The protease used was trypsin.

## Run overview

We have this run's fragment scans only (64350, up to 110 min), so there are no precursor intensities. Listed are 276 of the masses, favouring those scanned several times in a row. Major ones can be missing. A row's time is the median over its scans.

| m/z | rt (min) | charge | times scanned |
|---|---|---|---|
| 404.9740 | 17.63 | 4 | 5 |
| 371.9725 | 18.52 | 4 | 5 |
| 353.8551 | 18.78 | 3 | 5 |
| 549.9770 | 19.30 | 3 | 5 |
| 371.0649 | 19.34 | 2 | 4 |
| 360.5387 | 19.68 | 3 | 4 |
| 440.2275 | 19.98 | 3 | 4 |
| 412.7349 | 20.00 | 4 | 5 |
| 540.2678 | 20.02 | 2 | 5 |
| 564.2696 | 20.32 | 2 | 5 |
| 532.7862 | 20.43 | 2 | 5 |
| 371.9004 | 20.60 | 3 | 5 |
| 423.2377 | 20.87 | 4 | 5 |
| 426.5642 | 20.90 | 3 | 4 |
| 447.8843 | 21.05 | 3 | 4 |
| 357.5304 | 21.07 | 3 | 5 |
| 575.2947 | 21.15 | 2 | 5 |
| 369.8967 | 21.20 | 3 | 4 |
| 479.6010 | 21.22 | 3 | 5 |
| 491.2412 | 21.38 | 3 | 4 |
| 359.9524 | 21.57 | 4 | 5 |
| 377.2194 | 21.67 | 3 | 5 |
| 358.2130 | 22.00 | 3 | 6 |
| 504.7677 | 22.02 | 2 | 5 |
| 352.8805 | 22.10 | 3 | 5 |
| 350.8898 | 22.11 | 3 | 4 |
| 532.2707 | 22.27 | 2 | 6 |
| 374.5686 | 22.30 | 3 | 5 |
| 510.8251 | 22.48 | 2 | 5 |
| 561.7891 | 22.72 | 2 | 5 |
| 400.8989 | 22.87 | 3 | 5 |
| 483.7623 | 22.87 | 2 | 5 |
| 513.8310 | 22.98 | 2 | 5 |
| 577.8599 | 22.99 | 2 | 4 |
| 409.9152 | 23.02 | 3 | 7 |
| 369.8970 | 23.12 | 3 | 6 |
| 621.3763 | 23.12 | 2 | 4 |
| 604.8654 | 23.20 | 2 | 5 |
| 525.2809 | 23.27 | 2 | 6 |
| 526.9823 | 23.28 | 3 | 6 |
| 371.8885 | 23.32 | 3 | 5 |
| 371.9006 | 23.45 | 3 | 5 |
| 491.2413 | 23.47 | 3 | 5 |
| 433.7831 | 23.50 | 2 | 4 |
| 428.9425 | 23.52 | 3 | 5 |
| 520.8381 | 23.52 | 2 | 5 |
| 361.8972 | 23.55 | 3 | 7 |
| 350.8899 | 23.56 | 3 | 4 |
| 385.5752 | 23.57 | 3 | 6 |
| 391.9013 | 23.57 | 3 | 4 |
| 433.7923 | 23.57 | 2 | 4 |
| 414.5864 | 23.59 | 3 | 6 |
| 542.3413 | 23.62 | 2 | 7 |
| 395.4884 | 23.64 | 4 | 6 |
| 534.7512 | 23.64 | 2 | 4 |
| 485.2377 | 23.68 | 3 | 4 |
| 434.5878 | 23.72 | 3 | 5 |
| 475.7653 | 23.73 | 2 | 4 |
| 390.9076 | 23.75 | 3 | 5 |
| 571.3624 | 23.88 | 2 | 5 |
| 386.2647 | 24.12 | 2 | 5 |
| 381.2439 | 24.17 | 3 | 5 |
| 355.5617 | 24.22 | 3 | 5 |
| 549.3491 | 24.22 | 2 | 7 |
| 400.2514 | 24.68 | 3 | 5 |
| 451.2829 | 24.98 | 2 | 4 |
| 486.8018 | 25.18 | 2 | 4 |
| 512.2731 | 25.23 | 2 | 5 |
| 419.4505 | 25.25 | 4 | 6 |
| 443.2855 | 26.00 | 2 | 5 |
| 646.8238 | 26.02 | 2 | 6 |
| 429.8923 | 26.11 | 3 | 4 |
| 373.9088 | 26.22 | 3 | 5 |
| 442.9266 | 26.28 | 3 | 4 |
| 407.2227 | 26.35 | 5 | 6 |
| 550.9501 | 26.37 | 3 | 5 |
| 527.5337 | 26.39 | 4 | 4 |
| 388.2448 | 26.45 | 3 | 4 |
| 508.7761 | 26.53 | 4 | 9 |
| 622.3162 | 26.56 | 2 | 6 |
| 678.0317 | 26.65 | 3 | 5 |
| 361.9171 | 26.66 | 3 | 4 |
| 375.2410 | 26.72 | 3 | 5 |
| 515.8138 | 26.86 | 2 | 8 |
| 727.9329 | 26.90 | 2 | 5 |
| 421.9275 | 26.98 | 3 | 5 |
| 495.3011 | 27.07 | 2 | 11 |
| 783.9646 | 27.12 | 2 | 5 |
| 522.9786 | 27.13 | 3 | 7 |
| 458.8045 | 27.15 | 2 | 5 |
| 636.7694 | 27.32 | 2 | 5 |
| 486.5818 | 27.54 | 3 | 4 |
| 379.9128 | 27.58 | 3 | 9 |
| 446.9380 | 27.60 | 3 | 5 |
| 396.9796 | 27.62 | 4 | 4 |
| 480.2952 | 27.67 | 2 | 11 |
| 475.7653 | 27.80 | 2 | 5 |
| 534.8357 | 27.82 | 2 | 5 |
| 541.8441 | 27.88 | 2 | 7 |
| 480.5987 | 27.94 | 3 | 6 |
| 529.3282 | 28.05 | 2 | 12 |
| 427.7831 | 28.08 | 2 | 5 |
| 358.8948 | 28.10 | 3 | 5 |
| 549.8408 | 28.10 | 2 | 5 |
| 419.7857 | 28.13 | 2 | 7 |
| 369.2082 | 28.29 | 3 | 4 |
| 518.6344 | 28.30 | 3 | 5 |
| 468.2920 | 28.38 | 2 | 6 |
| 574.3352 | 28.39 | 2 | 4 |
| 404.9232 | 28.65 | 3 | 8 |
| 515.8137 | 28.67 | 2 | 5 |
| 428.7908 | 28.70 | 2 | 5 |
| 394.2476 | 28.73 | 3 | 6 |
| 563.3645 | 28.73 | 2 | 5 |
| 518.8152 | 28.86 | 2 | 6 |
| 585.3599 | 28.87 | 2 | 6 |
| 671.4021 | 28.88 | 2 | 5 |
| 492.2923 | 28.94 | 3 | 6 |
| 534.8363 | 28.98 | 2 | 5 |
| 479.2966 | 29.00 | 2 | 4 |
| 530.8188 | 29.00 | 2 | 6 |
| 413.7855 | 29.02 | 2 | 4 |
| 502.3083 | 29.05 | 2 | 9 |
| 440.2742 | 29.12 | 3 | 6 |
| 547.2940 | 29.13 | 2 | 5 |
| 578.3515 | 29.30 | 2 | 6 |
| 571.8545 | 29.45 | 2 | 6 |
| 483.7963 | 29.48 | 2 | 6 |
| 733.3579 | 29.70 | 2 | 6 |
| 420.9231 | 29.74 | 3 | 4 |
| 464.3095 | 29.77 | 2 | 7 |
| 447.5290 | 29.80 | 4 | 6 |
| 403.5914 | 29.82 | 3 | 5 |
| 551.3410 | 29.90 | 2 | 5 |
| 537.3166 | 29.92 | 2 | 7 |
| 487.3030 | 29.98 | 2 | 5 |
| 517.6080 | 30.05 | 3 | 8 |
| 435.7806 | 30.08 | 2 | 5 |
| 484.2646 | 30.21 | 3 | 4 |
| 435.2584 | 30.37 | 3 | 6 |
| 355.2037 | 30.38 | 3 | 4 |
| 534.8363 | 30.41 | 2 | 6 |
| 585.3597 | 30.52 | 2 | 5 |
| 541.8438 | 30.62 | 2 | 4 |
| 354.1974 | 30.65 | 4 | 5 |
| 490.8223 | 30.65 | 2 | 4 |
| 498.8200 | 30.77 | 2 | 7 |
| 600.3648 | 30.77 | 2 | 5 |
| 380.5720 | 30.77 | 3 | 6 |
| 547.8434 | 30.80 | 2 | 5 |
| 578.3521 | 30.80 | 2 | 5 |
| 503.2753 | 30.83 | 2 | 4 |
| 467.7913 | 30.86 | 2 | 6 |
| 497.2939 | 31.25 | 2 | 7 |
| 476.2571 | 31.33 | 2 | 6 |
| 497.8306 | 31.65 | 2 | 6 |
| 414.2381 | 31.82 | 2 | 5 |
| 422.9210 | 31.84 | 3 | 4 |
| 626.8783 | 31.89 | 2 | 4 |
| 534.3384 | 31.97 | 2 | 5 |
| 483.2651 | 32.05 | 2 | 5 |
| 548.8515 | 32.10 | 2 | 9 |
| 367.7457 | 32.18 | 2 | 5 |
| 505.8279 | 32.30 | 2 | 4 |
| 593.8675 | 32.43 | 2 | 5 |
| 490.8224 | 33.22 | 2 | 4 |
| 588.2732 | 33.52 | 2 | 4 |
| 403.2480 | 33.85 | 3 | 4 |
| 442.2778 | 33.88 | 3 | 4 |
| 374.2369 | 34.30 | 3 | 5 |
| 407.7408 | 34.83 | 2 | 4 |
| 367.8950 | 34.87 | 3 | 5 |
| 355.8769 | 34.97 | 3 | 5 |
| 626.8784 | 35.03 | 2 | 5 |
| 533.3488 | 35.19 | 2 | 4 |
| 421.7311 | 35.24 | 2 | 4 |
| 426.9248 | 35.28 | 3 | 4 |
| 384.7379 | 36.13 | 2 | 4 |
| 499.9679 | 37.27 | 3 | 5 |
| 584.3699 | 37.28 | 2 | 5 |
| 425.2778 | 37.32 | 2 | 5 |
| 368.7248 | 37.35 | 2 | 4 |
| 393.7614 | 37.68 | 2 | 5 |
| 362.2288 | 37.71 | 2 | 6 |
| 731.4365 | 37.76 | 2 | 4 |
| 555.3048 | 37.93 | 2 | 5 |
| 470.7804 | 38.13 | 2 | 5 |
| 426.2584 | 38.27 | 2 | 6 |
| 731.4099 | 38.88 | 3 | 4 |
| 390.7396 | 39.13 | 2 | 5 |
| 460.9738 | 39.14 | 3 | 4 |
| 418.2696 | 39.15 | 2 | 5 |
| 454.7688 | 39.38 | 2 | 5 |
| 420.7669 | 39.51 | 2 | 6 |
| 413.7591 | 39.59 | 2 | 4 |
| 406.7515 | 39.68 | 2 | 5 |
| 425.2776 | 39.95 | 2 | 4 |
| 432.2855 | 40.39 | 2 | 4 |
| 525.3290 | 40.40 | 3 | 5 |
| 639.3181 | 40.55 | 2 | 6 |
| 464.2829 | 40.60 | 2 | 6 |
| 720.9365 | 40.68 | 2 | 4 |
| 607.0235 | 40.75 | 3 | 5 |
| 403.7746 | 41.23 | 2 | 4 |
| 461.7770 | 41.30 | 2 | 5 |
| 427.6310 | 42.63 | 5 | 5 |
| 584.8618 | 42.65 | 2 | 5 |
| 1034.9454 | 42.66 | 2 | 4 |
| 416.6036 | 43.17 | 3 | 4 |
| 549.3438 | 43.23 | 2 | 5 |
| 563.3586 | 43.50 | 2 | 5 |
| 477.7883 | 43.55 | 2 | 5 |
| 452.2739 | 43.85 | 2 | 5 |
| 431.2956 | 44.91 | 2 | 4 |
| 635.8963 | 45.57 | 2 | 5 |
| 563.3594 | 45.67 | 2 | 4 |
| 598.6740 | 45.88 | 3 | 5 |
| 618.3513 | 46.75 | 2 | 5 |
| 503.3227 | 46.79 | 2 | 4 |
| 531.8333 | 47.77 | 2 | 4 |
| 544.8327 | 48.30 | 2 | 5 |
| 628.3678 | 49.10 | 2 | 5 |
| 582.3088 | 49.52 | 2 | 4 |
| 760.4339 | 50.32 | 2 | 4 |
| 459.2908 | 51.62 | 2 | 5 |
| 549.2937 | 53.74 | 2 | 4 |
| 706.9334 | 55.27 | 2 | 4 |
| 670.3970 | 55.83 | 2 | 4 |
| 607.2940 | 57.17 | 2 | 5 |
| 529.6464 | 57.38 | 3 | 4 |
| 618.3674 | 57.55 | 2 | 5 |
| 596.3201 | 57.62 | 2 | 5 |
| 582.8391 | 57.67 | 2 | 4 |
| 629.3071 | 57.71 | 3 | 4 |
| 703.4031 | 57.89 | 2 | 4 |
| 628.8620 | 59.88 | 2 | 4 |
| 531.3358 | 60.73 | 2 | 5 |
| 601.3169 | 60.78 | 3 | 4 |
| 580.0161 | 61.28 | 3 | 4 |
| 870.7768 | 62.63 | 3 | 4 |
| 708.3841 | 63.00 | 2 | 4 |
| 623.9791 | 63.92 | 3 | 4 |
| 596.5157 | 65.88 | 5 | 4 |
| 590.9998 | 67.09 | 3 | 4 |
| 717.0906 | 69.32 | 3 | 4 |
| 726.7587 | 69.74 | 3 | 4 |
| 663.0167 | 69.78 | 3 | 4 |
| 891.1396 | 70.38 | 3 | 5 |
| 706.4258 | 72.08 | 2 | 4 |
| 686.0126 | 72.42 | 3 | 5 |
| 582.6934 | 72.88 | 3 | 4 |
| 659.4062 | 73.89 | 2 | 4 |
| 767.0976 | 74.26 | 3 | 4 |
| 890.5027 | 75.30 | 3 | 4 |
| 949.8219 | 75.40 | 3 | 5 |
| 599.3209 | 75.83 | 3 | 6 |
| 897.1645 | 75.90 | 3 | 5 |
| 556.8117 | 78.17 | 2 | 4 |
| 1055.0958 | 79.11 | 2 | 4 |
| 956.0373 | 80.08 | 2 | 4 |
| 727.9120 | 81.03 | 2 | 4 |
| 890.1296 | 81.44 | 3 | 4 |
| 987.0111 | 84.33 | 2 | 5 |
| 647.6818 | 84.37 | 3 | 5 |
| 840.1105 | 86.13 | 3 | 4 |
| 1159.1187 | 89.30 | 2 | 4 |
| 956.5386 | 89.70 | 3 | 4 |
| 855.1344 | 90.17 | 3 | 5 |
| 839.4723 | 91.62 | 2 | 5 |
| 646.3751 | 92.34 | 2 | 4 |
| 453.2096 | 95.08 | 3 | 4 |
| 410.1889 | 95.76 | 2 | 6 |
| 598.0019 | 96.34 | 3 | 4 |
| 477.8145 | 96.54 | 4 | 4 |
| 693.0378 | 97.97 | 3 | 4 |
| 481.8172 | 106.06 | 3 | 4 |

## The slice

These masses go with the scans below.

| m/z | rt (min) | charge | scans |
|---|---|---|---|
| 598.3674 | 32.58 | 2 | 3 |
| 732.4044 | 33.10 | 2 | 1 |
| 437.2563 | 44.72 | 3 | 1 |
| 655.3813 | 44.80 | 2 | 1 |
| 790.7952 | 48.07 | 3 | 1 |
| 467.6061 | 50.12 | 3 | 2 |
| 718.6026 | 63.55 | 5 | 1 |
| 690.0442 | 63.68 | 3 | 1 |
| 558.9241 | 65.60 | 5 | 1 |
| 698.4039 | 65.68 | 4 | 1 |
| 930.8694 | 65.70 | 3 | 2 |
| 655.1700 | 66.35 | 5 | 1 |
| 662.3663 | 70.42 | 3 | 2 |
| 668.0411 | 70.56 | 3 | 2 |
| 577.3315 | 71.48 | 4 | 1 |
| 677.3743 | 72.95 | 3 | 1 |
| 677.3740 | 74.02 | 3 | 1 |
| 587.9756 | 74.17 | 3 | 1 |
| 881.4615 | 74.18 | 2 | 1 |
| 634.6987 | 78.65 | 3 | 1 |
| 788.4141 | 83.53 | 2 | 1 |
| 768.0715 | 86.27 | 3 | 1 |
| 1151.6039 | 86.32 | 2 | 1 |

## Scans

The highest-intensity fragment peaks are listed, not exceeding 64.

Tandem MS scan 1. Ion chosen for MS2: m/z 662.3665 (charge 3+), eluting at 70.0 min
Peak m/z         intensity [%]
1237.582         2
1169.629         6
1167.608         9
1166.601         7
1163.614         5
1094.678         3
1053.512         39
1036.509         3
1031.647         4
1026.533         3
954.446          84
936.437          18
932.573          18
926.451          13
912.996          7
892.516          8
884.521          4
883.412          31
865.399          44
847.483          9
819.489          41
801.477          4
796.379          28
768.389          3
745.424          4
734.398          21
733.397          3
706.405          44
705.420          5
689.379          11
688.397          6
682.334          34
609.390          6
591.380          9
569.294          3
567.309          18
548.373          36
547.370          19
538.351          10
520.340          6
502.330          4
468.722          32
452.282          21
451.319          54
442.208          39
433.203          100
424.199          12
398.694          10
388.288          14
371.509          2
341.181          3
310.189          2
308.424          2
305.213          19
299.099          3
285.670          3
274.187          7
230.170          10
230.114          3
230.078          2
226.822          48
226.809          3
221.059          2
Rank 1: (tmtpro)-FDDNSAVLIN(-nh3)ASK(tmtpro) (0.75)
Peak annotations:
ion	m/z
b6	954.446
y1	451.319
y4	706.405
b5-H2O	865.399
y5	819.489
b7	1053.512
b3	682.334
b5	883.412
b4	796.379
b1	452.282
whole tag	305.213
y6	932.573
b2	567.309
b6-H2O	936.437
a6	926.451
y4-NH3	689.379
y2	538.351
y3-H2O	591.380
b8 13C	1167.608
b8	1166.601
y2-H2O	520.340
y4-H2O	688.397
y3	609.390
y7	1031.647
y5-H2O	801.477
a4	768.389
int(DN)	230.078

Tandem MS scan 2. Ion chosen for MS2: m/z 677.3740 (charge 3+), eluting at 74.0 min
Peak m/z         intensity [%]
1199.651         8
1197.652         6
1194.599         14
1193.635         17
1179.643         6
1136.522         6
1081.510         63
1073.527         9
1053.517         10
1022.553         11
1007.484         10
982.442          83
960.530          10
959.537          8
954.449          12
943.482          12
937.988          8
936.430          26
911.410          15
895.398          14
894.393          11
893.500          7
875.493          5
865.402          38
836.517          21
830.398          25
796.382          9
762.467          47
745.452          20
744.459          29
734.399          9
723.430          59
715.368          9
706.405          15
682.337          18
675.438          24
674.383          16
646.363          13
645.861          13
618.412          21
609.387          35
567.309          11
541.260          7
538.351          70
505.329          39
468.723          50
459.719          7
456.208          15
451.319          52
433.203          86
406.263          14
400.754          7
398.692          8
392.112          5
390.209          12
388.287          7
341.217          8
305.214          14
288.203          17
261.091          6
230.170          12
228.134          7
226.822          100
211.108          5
Rank 1: (tmtpro)-FDDNS(fo)AVLINASK(tmtpro) (0.90)
Peak annotations:
ion	m/z
b6	982.442
y2	538.351
b7	1081.510
y4	723.430
y1	451.319
y3	609.387
y5	836.517
b3	682.337
b5	911.410
y4-NH3	706.405
whole tag	305.214
b8	1194.599
a6	954.449
b2	567.309
a7	1053.517
b4	796.382
int(LIN)	341.217

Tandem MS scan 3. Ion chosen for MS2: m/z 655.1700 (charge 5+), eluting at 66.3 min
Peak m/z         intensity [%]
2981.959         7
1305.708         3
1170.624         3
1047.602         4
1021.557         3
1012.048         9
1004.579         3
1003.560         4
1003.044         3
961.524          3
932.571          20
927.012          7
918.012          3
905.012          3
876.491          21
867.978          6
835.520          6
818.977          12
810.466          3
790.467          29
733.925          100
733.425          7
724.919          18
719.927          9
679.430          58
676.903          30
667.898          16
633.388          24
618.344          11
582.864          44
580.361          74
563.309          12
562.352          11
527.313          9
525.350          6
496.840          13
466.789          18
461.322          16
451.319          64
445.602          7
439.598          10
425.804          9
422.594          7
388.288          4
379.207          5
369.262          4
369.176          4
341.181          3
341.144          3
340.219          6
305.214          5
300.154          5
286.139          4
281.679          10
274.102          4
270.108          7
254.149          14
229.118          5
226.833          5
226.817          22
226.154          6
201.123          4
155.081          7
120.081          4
Rank 1: (tmtpro)-K(tmtpro)IAAGDTSNLGDTSTLADPGVVEK(tmtpro) (0.99)
Peak annotations:
ion	m/z
b9++	733.925
y2	580.361
y1	451.319
y3	679.430
b6++	582.864
b8++	676.903
b10++	790.467
b7++	633.388
b12++	876.491
y6	932.571
y6++	466.789
b9-H2O++	724.919
b3++	461.322
b8-H2O++	667.898
int(PGV)	254.149
b4++	496.840
b11++	818.977
y2-H2O	562.352
y2-H2O++	281.679
b15-H2O++	1012.048
b2++	425.804
int(PG)	155.081
int(DPG)	270.108
b13++	927.012
b5++	525.350
b12-NH3++	867.978
y3++	340.219
y5	835.520
whole tag	305.214
int(LAD)	300.154
int(VE)	229.118
int(VE-CO)	201.123
int(DPGV)	369.176
y7	1047.602
int(GDT)	274.102
b1++	369.262
int(LGD)	286.139
b14-H2O++	961.524
b11-NH3++	810.466
int(ADPG)	341.144
b13-H2O++	918.012
b18++	1170.624

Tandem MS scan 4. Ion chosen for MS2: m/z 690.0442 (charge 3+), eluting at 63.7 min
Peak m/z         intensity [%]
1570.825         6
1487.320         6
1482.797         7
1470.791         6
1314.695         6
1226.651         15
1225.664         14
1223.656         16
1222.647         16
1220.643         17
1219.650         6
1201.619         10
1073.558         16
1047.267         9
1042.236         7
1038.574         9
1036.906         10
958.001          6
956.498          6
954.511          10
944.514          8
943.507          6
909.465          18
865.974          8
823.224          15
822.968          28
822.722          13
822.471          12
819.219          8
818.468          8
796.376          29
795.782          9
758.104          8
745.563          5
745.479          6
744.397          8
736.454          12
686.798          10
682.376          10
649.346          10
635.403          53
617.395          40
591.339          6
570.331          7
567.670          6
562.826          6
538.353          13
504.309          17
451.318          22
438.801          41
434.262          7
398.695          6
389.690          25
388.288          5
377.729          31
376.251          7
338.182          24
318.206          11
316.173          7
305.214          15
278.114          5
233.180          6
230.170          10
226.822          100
Rank 1: no reliable match

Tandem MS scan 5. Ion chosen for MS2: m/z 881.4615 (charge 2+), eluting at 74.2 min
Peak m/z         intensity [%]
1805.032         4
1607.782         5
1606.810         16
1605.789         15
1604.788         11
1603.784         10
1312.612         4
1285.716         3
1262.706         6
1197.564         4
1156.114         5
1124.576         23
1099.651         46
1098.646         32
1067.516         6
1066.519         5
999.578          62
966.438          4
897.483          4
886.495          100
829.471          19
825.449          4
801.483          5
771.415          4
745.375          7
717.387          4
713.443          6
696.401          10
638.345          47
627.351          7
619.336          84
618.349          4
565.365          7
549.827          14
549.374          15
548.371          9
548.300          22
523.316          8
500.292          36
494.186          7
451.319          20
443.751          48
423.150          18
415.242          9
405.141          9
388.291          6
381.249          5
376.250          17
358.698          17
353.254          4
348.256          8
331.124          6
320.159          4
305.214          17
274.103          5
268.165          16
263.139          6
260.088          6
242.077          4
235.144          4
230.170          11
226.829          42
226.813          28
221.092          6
Rank 1: (tmtpro)-AFDPMAEMNK(tmtpro) (0.99)
Peak annotations:
ion	m/z
b3	638.345
y7	1124.576
y1	451.319
b1	376.250
whole tag	305.214
y3	696.401
a1	348.256
b2	523.316
y2	565.365
b7 13C	1067.516
b7	1066.519
b4-H2O	717.387
y4	825.449
b8	1197.564

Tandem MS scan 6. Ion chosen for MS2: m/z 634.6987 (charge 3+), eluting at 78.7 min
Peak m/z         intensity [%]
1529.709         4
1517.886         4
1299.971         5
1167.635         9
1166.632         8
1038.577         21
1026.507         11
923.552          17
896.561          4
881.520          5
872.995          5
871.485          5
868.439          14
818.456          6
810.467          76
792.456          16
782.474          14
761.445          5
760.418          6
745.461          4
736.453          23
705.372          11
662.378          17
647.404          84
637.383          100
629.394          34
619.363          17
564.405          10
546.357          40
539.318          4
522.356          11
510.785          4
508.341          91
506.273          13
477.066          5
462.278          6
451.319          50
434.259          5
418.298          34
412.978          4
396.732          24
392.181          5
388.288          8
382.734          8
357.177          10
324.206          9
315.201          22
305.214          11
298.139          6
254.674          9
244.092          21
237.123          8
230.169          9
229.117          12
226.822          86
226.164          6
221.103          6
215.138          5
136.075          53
Rank 1: (tmtpro)-LQTYIDQVEGK(tmtpro) (0.99)
Peak annotations:
ion	m/z
y3	637.383
y2	508.341
b3	647.404
b4	810.467
Imm-Y	136.075
y1	451.319
b2	546.357
b1	418.298
b3-H2O	629.394
y4	736.453
int(DQ)	244.092
b6	1038.577
b5	923.552
b4-H2O	792.456
a4	782.474
int(ID)	229.117
whole tag	305.214
int(IDQ)	357.177
y2++	254.674
b7 13C	1167.635
b7	1166.632
y1++	226.164
int(YID)	392.181

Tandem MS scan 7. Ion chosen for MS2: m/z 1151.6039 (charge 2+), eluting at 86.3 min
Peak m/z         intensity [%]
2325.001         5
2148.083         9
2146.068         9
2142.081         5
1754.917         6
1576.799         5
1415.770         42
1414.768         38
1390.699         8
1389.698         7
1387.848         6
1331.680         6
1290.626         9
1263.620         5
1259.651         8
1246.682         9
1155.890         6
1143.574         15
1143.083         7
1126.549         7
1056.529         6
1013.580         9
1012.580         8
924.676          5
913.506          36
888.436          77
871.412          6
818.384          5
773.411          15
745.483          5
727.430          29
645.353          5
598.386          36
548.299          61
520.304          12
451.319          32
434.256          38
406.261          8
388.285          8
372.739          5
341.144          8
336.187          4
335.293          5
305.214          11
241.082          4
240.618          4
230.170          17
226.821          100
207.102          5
Rank 1: (tmtpro)-ENPQDPASFVWEFK(tmtpro) (0.99)
Peak annotations:
ion	m/z
b5	888.436
b2	548.299
y9 13C	1415.770
b1	434.256
y9	1414.768
y2	598.386
y4	913.506
y1	451.319
y3	727.430
b4	773.411
a2	520.304
whole tag	305.214
y7	1246.682
y5 13C	1013.580
b9	1290.626
y5	1012.580
a1	406.261
int(PQD)	341.144
b10 13C	1390.699
b10	1389.698
prec-NH3++	1143.083
y12	1754.917
b7	1056.529
b5-NH3	871.412
b3	645.353

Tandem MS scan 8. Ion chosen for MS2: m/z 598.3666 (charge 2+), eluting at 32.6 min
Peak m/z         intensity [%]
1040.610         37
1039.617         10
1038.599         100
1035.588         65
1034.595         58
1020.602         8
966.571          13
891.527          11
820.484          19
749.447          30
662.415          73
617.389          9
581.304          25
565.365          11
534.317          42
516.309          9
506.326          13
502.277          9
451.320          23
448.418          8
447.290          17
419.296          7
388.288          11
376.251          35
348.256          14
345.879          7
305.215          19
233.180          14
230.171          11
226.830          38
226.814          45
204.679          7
Rank 1: (tmtpro)-AAGGSPK(tmtpro) (0.45)
Peak annotations:
ion	m/z
b1	376.251
y5	749.447
y1	451.320
whole tag	305.215
y6	820.484
b2	447.290
a1	348.256
y3-H2O	617.389
a2	419.296

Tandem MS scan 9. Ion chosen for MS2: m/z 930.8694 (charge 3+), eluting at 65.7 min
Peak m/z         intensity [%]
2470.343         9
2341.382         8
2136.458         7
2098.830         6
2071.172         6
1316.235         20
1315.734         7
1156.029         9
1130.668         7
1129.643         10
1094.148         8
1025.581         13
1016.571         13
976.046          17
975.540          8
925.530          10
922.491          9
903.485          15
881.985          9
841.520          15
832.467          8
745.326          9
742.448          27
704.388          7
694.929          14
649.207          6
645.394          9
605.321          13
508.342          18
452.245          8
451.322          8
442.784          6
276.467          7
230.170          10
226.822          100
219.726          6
Rank 1: (tmtpro)-NADVQAIISADK(tmtpro)DVPHGK(tmtpro) (0.99)
Peak annotations:
ion	m/z
y4	742.448
y2	508.342
b13++ 13C	976.046
b6	903.485
y5	841.520
y7++	694.929
b3	605.321
b7	1016.571
b8	1129.643
y3	645.394
y1	451.322
b13++	975.540
b4	704.388

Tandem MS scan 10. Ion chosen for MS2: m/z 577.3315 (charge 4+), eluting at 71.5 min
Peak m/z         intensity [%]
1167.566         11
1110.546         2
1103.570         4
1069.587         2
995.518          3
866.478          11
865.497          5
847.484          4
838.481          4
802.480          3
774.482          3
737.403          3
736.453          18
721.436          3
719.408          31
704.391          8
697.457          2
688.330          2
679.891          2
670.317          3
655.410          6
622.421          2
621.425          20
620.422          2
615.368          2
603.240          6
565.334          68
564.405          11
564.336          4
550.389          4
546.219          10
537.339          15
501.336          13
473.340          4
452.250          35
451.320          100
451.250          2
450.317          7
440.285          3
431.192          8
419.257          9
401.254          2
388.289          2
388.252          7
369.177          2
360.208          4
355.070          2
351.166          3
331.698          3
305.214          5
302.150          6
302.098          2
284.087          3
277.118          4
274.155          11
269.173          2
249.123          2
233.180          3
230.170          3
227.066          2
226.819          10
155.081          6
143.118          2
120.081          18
Rank 1: unassigned
A peptide near this m/z would explain some peaks: (tmtpro)-M(ox)IPGFEDGIK(tmtpro), 3+, precursor 577.66. Ions: y1 451.320, y2 564.405, b2 565.334, y3 621.425, b4 719.408, y4 736.453, y5 865.497, b5 866.478, b6 995.518, y7 1069.587, b7 1110.546, b8 1167.566

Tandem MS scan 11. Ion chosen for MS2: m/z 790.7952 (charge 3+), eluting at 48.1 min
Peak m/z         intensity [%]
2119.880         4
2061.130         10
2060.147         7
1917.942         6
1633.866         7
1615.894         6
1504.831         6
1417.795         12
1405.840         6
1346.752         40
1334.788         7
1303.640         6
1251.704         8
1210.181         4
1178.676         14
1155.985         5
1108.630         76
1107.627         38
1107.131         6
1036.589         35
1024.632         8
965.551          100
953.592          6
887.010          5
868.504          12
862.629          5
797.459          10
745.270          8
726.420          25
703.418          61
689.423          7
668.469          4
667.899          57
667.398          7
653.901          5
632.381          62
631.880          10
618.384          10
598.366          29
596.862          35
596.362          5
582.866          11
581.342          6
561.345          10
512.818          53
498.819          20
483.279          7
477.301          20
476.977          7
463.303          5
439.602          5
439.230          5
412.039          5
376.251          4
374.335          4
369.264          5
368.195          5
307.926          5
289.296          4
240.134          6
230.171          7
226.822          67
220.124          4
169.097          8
Rank 1: (tmtpro)-K(tmtpro)ESAPAAAAPAAQPALAAR (0.99)
Peak annotations:
ion	m/z
y10	965.551
b7++	632.381
b9++	703.418
b8++	667.899
b4++	512.818
y15	1346.752
y12	1107.627
b6++	596.862
y11	1036.589
y6	598.366
y7	726.420
b3++	477.301
y13	1178.676
y9	868.504
y16	1417.795
y8	797.459
b5++	561.345
b4	1024.632
int(AP)	169.097
y18	1633.866
y10++	483.279
b8	1334.788
y17	1504.831
b3	953.592
b9	1405.840
int(APA)	240.134
y6-NH3	581.342
b1++	369.264
b13++	887.010
int(PAAQ)	368.195

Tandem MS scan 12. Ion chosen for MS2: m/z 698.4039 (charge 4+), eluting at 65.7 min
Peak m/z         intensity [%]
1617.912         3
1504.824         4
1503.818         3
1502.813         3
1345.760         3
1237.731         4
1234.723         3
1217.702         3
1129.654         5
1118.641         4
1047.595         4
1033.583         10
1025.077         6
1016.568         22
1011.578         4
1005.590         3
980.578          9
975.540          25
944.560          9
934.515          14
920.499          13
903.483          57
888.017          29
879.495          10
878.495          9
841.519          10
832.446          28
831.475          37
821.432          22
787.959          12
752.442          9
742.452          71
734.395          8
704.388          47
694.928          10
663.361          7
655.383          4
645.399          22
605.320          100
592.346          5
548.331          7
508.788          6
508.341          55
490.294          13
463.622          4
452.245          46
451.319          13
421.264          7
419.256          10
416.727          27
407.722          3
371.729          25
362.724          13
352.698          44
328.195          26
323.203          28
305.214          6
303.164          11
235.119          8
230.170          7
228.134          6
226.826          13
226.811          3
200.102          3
Same neutral mass as scan 9, in a different charge state and at about the same time. The peaks in common include scan 9's b8, b13++, y1, y2, y3, y4, y5 and y7++.
Rank 1: (tmtpro)-NADVQAIISADK(tmtpro)DVPHGK(tmtpro) (0.99)
Peak annotations:
ion	m/z
b3	605.320
y4	742.452
b6	903.483
y2	508.341
b4	704.388
y10++	831.475
y11++	888.017
y3++	323.203
b5	832.446
b13++	975.540
y4++	371.729
b7	1016.568
y3	645.399
y1	451.319
b2	490.294
y9++	787.959
y7++	694.928
y5	841.519
b1	419.256
y12++	944.560
y8++	752.442
int(PH)	235.119
int(ADK(tmtpro)D)	734.395
int(DK(tmtpro)D)	663.361
int(DK(tmtpro))	548.331
y5++	421.264
whole tag	305.214
b14++	1025.077
int(VQ)	228.134
b8	1129.654
y11+++	592.346
y7+++	463.622
int(QA)	200.102

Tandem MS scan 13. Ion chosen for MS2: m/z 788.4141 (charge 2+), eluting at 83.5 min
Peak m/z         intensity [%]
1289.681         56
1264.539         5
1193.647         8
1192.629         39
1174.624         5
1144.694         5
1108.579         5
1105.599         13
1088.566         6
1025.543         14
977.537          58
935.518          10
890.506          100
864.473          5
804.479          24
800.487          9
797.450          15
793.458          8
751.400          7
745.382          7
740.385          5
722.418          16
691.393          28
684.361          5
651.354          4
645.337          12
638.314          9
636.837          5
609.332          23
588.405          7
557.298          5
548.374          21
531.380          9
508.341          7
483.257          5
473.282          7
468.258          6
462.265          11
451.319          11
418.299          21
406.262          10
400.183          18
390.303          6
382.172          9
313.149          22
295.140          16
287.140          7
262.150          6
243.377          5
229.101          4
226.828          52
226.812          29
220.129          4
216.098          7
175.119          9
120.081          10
Rank 1: (ac)-MLPSQSPAIFTVSR (0.99)
Peak annotations:
ion	m/z
y8	890.506
y9	977.537
y12	1289.681
y11	1192.629
y5	609.332
int(PSQ)	313.149
int(PSQS)	400.183
y6	722.418
int(PSQ-H2O)	295.140
y10	1105.599
y12++	645.337
y4	462.265
Imm-F	120.081
y1	175.119
y7	793.458
b2	287.140
int(SQ)	216.098
y10-NH3	1088.566
y2	262.150
y11-H2O	1174.624
y12-NH3++	636.837

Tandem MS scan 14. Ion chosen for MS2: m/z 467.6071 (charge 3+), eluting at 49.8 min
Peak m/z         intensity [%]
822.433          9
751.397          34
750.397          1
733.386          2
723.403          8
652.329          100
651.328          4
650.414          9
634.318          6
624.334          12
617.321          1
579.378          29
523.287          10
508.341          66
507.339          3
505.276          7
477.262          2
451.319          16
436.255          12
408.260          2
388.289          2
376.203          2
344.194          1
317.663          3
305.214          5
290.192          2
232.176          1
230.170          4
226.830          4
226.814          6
Rank 1: (tmtpro)-MSEVAAGK(tmtpro) (0.99)
Peak annotations:
ion	m/z
b3	652.329
y2	508.341
b4	751.397
y3	579.378
y1	451.319
b1	436.255
a3	624.334
b2	523.287
y4	650.414
b5	822.433
a4	723.403
b2-H2O	505.276
b3-H2O	634.318
whole tag	305.214
y3++	290.192
a1	408.260
b4-H2O	733.386

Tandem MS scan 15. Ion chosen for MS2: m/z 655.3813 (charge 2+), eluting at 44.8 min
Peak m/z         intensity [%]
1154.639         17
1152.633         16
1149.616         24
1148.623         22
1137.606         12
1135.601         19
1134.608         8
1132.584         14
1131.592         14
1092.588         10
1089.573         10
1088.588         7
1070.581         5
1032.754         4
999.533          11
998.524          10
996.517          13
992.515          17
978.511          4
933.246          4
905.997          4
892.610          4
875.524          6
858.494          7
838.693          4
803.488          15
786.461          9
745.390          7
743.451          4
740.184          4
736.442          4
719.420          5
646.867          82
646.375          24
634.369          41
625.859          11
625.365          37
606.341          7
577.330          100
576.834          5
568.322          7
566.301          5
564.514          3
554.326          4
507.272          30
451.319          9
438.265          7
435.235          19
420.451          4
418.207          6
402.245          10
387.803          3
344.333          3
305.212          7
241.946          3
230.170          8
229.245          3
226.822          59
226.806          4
Rank 1: (tmtpro)-SDVLRPYR (0.90)
Peak annotations:
ion	m/z
prec-NH3++	646.867
b2	507.272
prec-H2O++	646.375
y3	435.235
y6	803.488
y6++	402.245
y6-NH3	786.461
b5++	438.265
b5-NH3	858.494
whole tag	305.212
b7++	568.322
b3	606.341
b5	875.524
y3-NH3	418.207
b4	719.420

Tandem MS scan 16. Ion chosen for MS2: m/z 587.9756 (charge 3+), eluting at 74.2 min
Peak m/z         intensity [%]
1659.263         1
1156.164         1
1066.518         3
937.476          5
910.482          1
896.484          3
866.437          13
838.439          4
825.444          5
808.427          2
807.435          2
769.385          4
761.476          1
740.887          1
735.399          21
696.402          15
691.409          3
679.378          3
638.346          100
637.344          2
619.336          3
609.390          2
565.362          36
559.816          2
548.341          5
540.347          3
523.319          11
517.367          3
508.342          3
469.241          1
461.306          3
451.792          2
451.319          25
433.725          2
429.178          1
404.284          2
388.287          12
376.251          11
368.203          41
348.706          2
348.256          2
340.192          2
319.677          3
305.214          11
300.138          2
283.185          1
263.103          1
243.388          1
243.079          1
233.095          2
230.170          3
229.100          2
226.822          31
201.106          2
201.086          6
The same neutral mass as scan 5, at another charge and at about the same time. The peaks in common include that scan's b1, b2, b3, b7, y1, y2, y3 and y4.
Rank 1: (tmtpro)-AFDPMAEMNK(tmtpro) (0.99)
Peak annotations:
ion	m/z
b3	638.346
y2	565.362
y1	451.319
b4	735.399
y3	696.402
b5	866.437
b1	376.251
b2	523.319
whole tag	305.214
int(AE)	201.086
y2-NH3	548.341
y4	825.444
b6	937.476
a5	838.439
y5	896.484
b7	1066.518
y3-NH3	679.378
y4-H2O	807.435
a1	348.256
int(PMA)	300.138
int(PM)	229.100
y3++	348.706
y3-NH3++	340.192
int(PM-CO)	201.106
int(FD)	263.103
int(PMAE)	429.178
y2++	283.185

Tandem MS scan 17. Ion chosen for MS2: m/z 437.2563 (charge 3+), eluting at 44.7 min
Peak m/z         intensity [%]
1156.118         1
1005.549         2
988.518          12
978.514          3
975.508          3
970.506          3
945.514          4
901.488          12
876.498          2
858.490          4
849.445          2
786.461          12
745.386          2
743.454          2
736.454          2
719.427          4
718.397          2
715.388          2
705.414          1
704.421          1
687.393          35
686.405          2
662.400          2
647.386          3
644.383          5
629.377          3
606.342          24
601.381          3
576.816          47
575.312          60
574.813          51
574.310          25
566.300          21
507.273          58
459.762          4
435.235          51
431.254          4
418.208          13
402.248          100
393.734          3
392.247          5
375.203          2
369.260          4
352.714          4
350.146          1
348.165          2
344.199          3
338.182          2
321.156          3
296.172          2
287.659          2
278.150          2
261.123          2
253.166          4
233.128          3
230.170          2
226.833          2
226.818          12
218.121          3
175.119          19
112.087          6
Same neutral mass as scan 15, at another charge and at about the same time. Recurring here: scan 15's b2, b3, b4, y3 and y6++.
Rank 1: (tmtpro)-SDVLRPYR (0.99)
Peak annotations:
ion	m/z
y6++	402.248
b2	507.273
y3	435.235
y5-NH3	687.393
y4-NH3	574.310
b3	606.342
y1	175.119
y3-NH3	418.208
y7-NH3	901.488
y6-NH3	786.461
Imm-R-NH3	112.087
b1	392.247
prec-H2O+++	431.254
y5++	352.714
b4	719.427
y7++	459.762
int(VLR)	369.260
y6-NH3++	393.734
int(PY-CO)	233.128
y2-NH3	321.156
y3++	218.121
y5-NH3++	344.199
y4++	296.172
y4-NH3++	287.659
y2	338.182
int(PY)	261.123
y5	704.421

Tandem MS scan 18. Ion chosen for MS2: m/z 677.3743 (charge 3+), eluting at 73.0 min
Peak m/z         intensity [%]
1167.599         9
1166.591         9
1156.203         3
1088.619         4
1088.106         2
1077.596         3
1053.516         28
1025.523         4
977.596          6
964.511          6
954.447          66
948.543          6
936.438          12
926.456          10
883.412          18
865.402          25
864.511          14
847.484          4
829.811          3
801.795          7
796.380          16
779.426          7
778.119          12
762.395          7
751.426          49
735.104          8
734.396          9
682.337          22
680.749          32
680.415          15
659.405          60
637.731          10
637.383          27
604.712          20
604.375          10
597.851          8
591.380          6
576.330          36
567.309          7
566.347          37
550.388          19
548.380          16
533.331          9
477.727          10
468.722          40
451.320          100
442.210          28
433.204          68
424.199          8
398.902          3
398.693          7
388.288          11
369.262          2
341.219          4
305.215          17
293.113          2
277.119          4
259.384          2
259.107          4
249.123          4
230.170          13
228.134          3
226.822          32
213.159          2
The same precursor as scan 2. A modification may sit on another residue here, which would move the fragments between the two sites. Recurring here: that scan's b2, b3, b4 and y1.
Rank 1: (tmtpro)-FDDNSAVLINAS(fo)K(tmtpro) (0.90)
Peak annotations:
ion	m/z
y1	451.320
b6	954.447
y4	751.426
y2	566.347
b7	1053.516
y3	637.383
b5-H2O	865.402
b3	682.337
b5	883.412
whole tag	305.215
b4	796.380
y5	864.511
b6-H2O	936.438
a6	926.456
b8 13C	1167.599
b8	1166.591
y4-NH3	734.396
b2	567.309
y6	977.596
y5-NH3	847.484
a7	1025.523
int(LIN)	341.219
int(IN)	228.134
int(VL)	213.159

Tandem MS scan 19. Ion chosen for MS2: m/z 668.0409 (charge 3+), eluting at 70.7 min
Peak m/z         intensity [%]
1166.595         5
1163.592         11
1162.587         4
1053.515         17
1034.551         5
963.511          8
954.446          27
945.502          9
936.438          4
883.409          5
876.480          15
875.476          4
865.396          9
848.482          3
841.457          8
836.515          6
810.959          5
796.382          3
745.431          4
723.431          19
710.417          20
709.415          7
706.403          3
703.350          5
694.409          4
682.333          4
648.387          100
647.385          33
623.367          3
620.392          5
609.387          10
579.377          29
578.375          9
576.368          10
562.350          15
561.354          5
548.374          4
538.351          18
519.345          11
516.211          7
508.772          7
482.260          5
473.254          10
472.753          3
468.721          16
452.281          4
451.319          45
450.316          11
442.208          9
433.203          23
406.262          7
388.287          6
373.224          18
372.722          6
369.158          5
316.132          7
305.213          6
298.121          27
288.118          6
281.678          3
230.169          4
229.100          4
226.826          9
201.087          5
Relative to scan 2, the neutral mass is about 28.00 Da lighter. The peaks in common include that scan's b3, b4, y1, y2, y3, y4 and y5. Moved by the same mass: scan 2's b5 to 883.409, b6 to 954.446, b7 to 1053.515, b8 to 1166.595.
Rank 1: (tmtpro)-FDDNSAVLINASK(tmtpro) (0.99)
Peak annotations:
ion	m/z
y1	451.319
b6	954.446
y4	723.431
y2	538.351
b7	1053.515
y3	609.387
b5-H2O	865.396
whole tag	305.213
y5	836.515
b8	1166.595
b5	883.409
b3	682.333
b1	452.281
b6-H2O	936.438
b4	796.382
y4-NH3	706.403
Another precursor seems to contribute: (tmtpro)-TLEPMSAEMMQK(tmtpro), 3+, precursor 668.69. Ions: b2 519.345, y2 579.377, b3 648.387, y3 710.417, y4 841.457, b5 876.480, b6 963.511, b7 1034.551, b8 1163.592

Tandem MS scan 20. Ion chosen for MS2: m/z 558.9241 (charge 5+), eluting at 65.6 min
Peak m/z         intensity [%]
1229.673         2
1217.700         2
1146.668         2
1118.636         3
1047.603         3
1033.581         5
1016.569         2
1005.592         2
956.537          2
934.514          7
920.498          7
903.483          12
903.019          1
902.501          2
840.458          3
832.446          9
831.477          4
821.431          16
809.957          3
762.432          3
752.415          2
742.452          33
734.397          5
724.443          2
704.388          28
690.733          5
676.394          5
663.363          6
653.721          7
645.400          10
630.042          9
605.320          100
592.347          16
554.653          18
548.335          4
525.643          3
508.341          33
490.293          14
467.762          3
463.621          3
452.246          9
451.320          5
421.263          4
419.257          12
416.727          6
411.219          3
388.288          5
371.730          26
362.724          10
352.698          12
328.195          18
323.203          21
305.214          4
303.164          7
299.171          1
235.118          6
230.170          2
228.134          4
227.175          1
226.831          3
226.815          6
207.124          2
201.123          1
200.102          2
Same neutral mass as scan 9, in a different charge state and at about the same time. Shared peaks include that scan's b3, b4, b6, b7, y1, y2, y3 and y4.
Rank 1: (tmtpro)-NADVQAIISADK(tmtpro)DVPHGK(tmtpro) (0.99)
Peak annotations:
ion	m/z
b3	605.320
y4	742.452
y2	508.341
b4	704.388
y4++	371.730
y3++	323.203
y10+++	554.653
y11+++	592.347
b2	490.293
b6	903.483
b1	419.257
y3	645.400
y12+++	630.042
b5	832.446
y13+++	653.721
int(PH)	235.118
int(DK(tmtpro)D)	663.363
int(ADK(tmtpro)D)	734.397
a4	676.394
y1	451.320
whole tag	305.214
y5++	421.263
int(DK(tmtpro))	548.335
int(VQ)	228.134
y10++	831.477
y9+++	525.643
int(DK(tmtpro)DV)	762.432
y7+++	463.621
int(QA)	200.102
int(PH-CO)	207.124
y4-H2O	724.443
b7	1016.569
int(IS)	201.123
int(VQA)	299.171
int(II)	227.175

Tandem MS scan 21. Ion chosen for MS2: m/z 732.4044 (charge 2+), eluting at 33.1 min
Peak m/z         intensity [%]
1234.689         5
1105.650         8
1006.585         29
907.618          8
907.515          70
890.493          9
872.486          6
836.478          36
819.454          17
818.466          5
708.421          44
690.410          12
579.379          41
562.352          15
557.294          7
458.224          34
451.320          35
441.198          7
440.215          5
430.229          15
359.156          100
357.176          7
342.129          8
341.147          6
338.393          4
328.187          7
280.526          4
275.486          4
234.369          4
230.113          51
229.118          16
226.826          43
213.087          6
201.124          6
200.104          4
Rank 1: TQEVVAQEQK(tmtpro) (0.99)
Peak annotations:
ion	m/z
b3	359.156
y5	907.515
b2	230.113
y3	708.421
y2	579.379
y4	836.478
y1	451.320
b4	458.224
y6	1006.585
y4-NH3	819.454
int(EV)	229.118
a4	430.229
y2-NH3	562.352
y3-H2O	690.410
y5-NH3	890.493
b3-NH3	342.129
y7	1105.650
int(QEV)	357.176
b5	557.294
b4-NH3	441.198
int(EVV)	328.187
int(EV-CO)	201.124
b2-NH3	213.087
b3-H2O	341.147
y8	1234.689
y4-H2O	818.466
b4-H2O	440.215
int(AQ)	200.104

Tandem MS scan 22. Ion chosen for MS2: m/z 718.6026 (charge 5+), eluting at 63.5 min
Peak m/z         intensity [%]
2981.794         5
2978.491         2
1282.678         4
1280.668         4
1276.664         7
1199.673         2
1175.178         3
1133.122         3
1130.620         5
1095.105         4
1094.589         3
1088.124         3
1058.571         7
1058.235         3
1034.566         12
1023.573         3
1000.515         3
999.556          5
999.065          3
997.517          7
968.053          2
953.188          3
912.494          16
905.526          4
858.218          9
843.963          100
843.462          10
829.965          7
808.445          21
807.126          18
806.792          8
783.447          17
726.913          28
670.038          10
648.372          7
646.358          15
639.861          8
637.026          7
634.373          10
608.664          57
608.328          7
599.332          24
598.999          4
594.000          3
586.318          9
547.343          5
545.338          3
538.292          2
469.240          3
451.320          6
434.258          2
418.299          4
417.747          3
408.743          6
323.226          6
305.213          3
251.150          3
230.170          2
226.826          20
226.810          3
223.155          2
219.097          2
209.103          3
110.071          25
Rank 1: (tmtpro)-ISEVTAEHAATLQAGEK(tmtpro)K(tmtpro)PEFTYR (0.90)
Peak annotations:
ion	m/z
Imm-H	110.071
y16+++ 13C	807.126
b7	1034.566
b3	634.373
b8++	586.318
y16+++	806.792
b6	905.526
b1	418.299
whole tag	305.213
y13++	1088.124

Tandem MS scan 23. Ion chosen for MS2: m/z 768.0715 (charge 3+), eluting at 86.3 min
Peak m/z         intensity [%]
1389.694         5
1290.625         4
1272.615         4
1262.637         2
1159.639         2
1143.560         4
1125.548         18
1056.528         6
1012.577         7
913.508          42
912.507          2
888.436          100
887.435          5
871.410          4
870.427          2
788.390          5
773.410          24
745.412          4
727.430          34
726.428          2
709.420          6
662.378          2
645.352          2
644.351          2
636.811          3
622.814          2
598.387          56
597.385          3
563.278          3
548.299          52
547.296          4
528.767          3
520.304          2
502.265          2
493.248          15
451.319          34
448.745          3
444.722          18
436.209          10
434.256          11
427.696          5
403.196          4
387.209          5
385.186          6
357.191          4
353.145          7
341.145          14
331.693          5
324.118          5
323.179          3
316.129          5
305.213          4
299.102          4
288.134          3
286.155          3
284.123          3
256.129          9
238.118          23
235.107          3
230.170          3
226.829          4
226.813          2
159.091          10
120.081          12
The same neutral mass as scan 7, in a different charge state and at about the same time. The peaks in common include scan 7's b7, b9, b10, y1, y2, y3, y4 and y5.
Rank 1: (tmtpro)-ENPQDPASFVWEFK(tmtpro) (0.99)
Peak annotations:
ion	m/z
b5	888.436
y2	598.387
b2	548.299
y4	913.508
y1	451.319
y3	727.430
b4	773.410
int(PAS-H2O)	238.118
b8-H2O	1125.548
int(PQD)	341.145
Imm-F	120.081
b1	434.256
Imm-W	159.091
int(PAS)	256.129
y5	1012.577
y3-H2O	709.420
b7	1056.528
int(WE)	316.129
b10	1389.694
b8	1143.560
b9	1290.625
int(PASF)	403.196
b5-NH3	871.410
a4	745.412
b9-H2O	1272.615
whole tag	305.213
int(VW)	286.155
int(SF)	235.107
y4-NH3++	448.745
int(WE-CO)	288.134
int(DPA)	284.123
a2	520.304
int(PASFV)	502.265
b5-H2O	870.427
y6	1159.639
b3	645.352
a9	1262.637

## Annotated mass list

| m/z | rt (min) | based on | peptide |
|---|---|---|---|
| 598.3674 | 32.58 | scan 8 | (tmtpro)-AAGGSPK(tmtpro) (only a guess) |
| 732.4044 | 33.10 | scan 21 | TQEVVAQEQK(tmtpro) |
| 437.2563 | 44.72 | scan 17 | (tmtpro)-SDVLRPYR |
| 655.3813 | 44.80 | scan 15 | (tmtpro)-SDVLRPYR |
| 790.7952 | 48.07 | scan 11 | (tmtpro)-K(tmtpro)ESAPAAAAPAAQPALAAR |
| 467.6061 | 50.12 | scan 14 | (tmtpro)-MSEVAAGK(tmtpro) |
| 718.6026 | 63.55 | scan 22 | (tmtpro)-ISEVTAEHAATLQAGEK(tmtpro)K(tmtpro)PEFTYR |
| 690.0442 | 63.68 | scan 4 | unknown |
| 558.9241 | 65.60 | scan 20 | (tmtpro)-NADVQAIISADK(tmtpro)DVPHGK(tmtpro) |
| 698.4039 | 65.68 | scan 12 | (tmtpro)-NADVQAIISADK(tmtpro)DVPHGK(tmtpro) |
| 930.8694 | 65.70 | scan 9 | (tmtpro)-NADVQAIISADK(tmtpro)DVPHGK(tmtpro) |
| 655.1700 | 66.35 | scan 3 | (tmtpro)-K(tmtpro)IAAGDTSNLGDTSTLADPGVVEK(tmtpro) |
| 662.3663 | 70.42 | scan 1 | (tmtpro)-FDDNSAVLIN(-nh3)ASK(tmtpro) (uncertain) |
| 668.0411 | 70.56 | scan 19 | (tmtpro)-FDDNSAVLINASK(tmtpro) |
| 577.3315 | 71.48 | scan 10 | unknown |
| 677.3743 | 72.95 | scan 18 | (tmtpro)-FDDNSAVLINAS(fo)K(tmtpro) |
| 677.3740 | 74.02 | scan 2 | (tmtpro)-FDDNS(fo)AVLINASK(tmtpro) |
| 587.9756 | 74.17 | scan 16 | (tmtpro)-AFDPMAEMNK(tmtpro) |
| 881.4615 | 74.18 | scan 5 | (tmtpro)-AFDPMAEMNK(tmtpro) |
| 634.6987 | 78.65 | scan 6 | (tmtpro)-LQTYIDQVEGK(tmtpro) |
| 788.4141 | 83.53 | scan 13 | (ac)-MLPSQSPAIFTVSR |
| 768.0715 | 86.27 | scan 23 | (tmtpro)-ENPQDPASFVWEFK(tmtpro) |
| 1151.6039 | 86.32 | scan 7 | (tmtpro)-ENPQDPASFVWEFK(tmtpro) |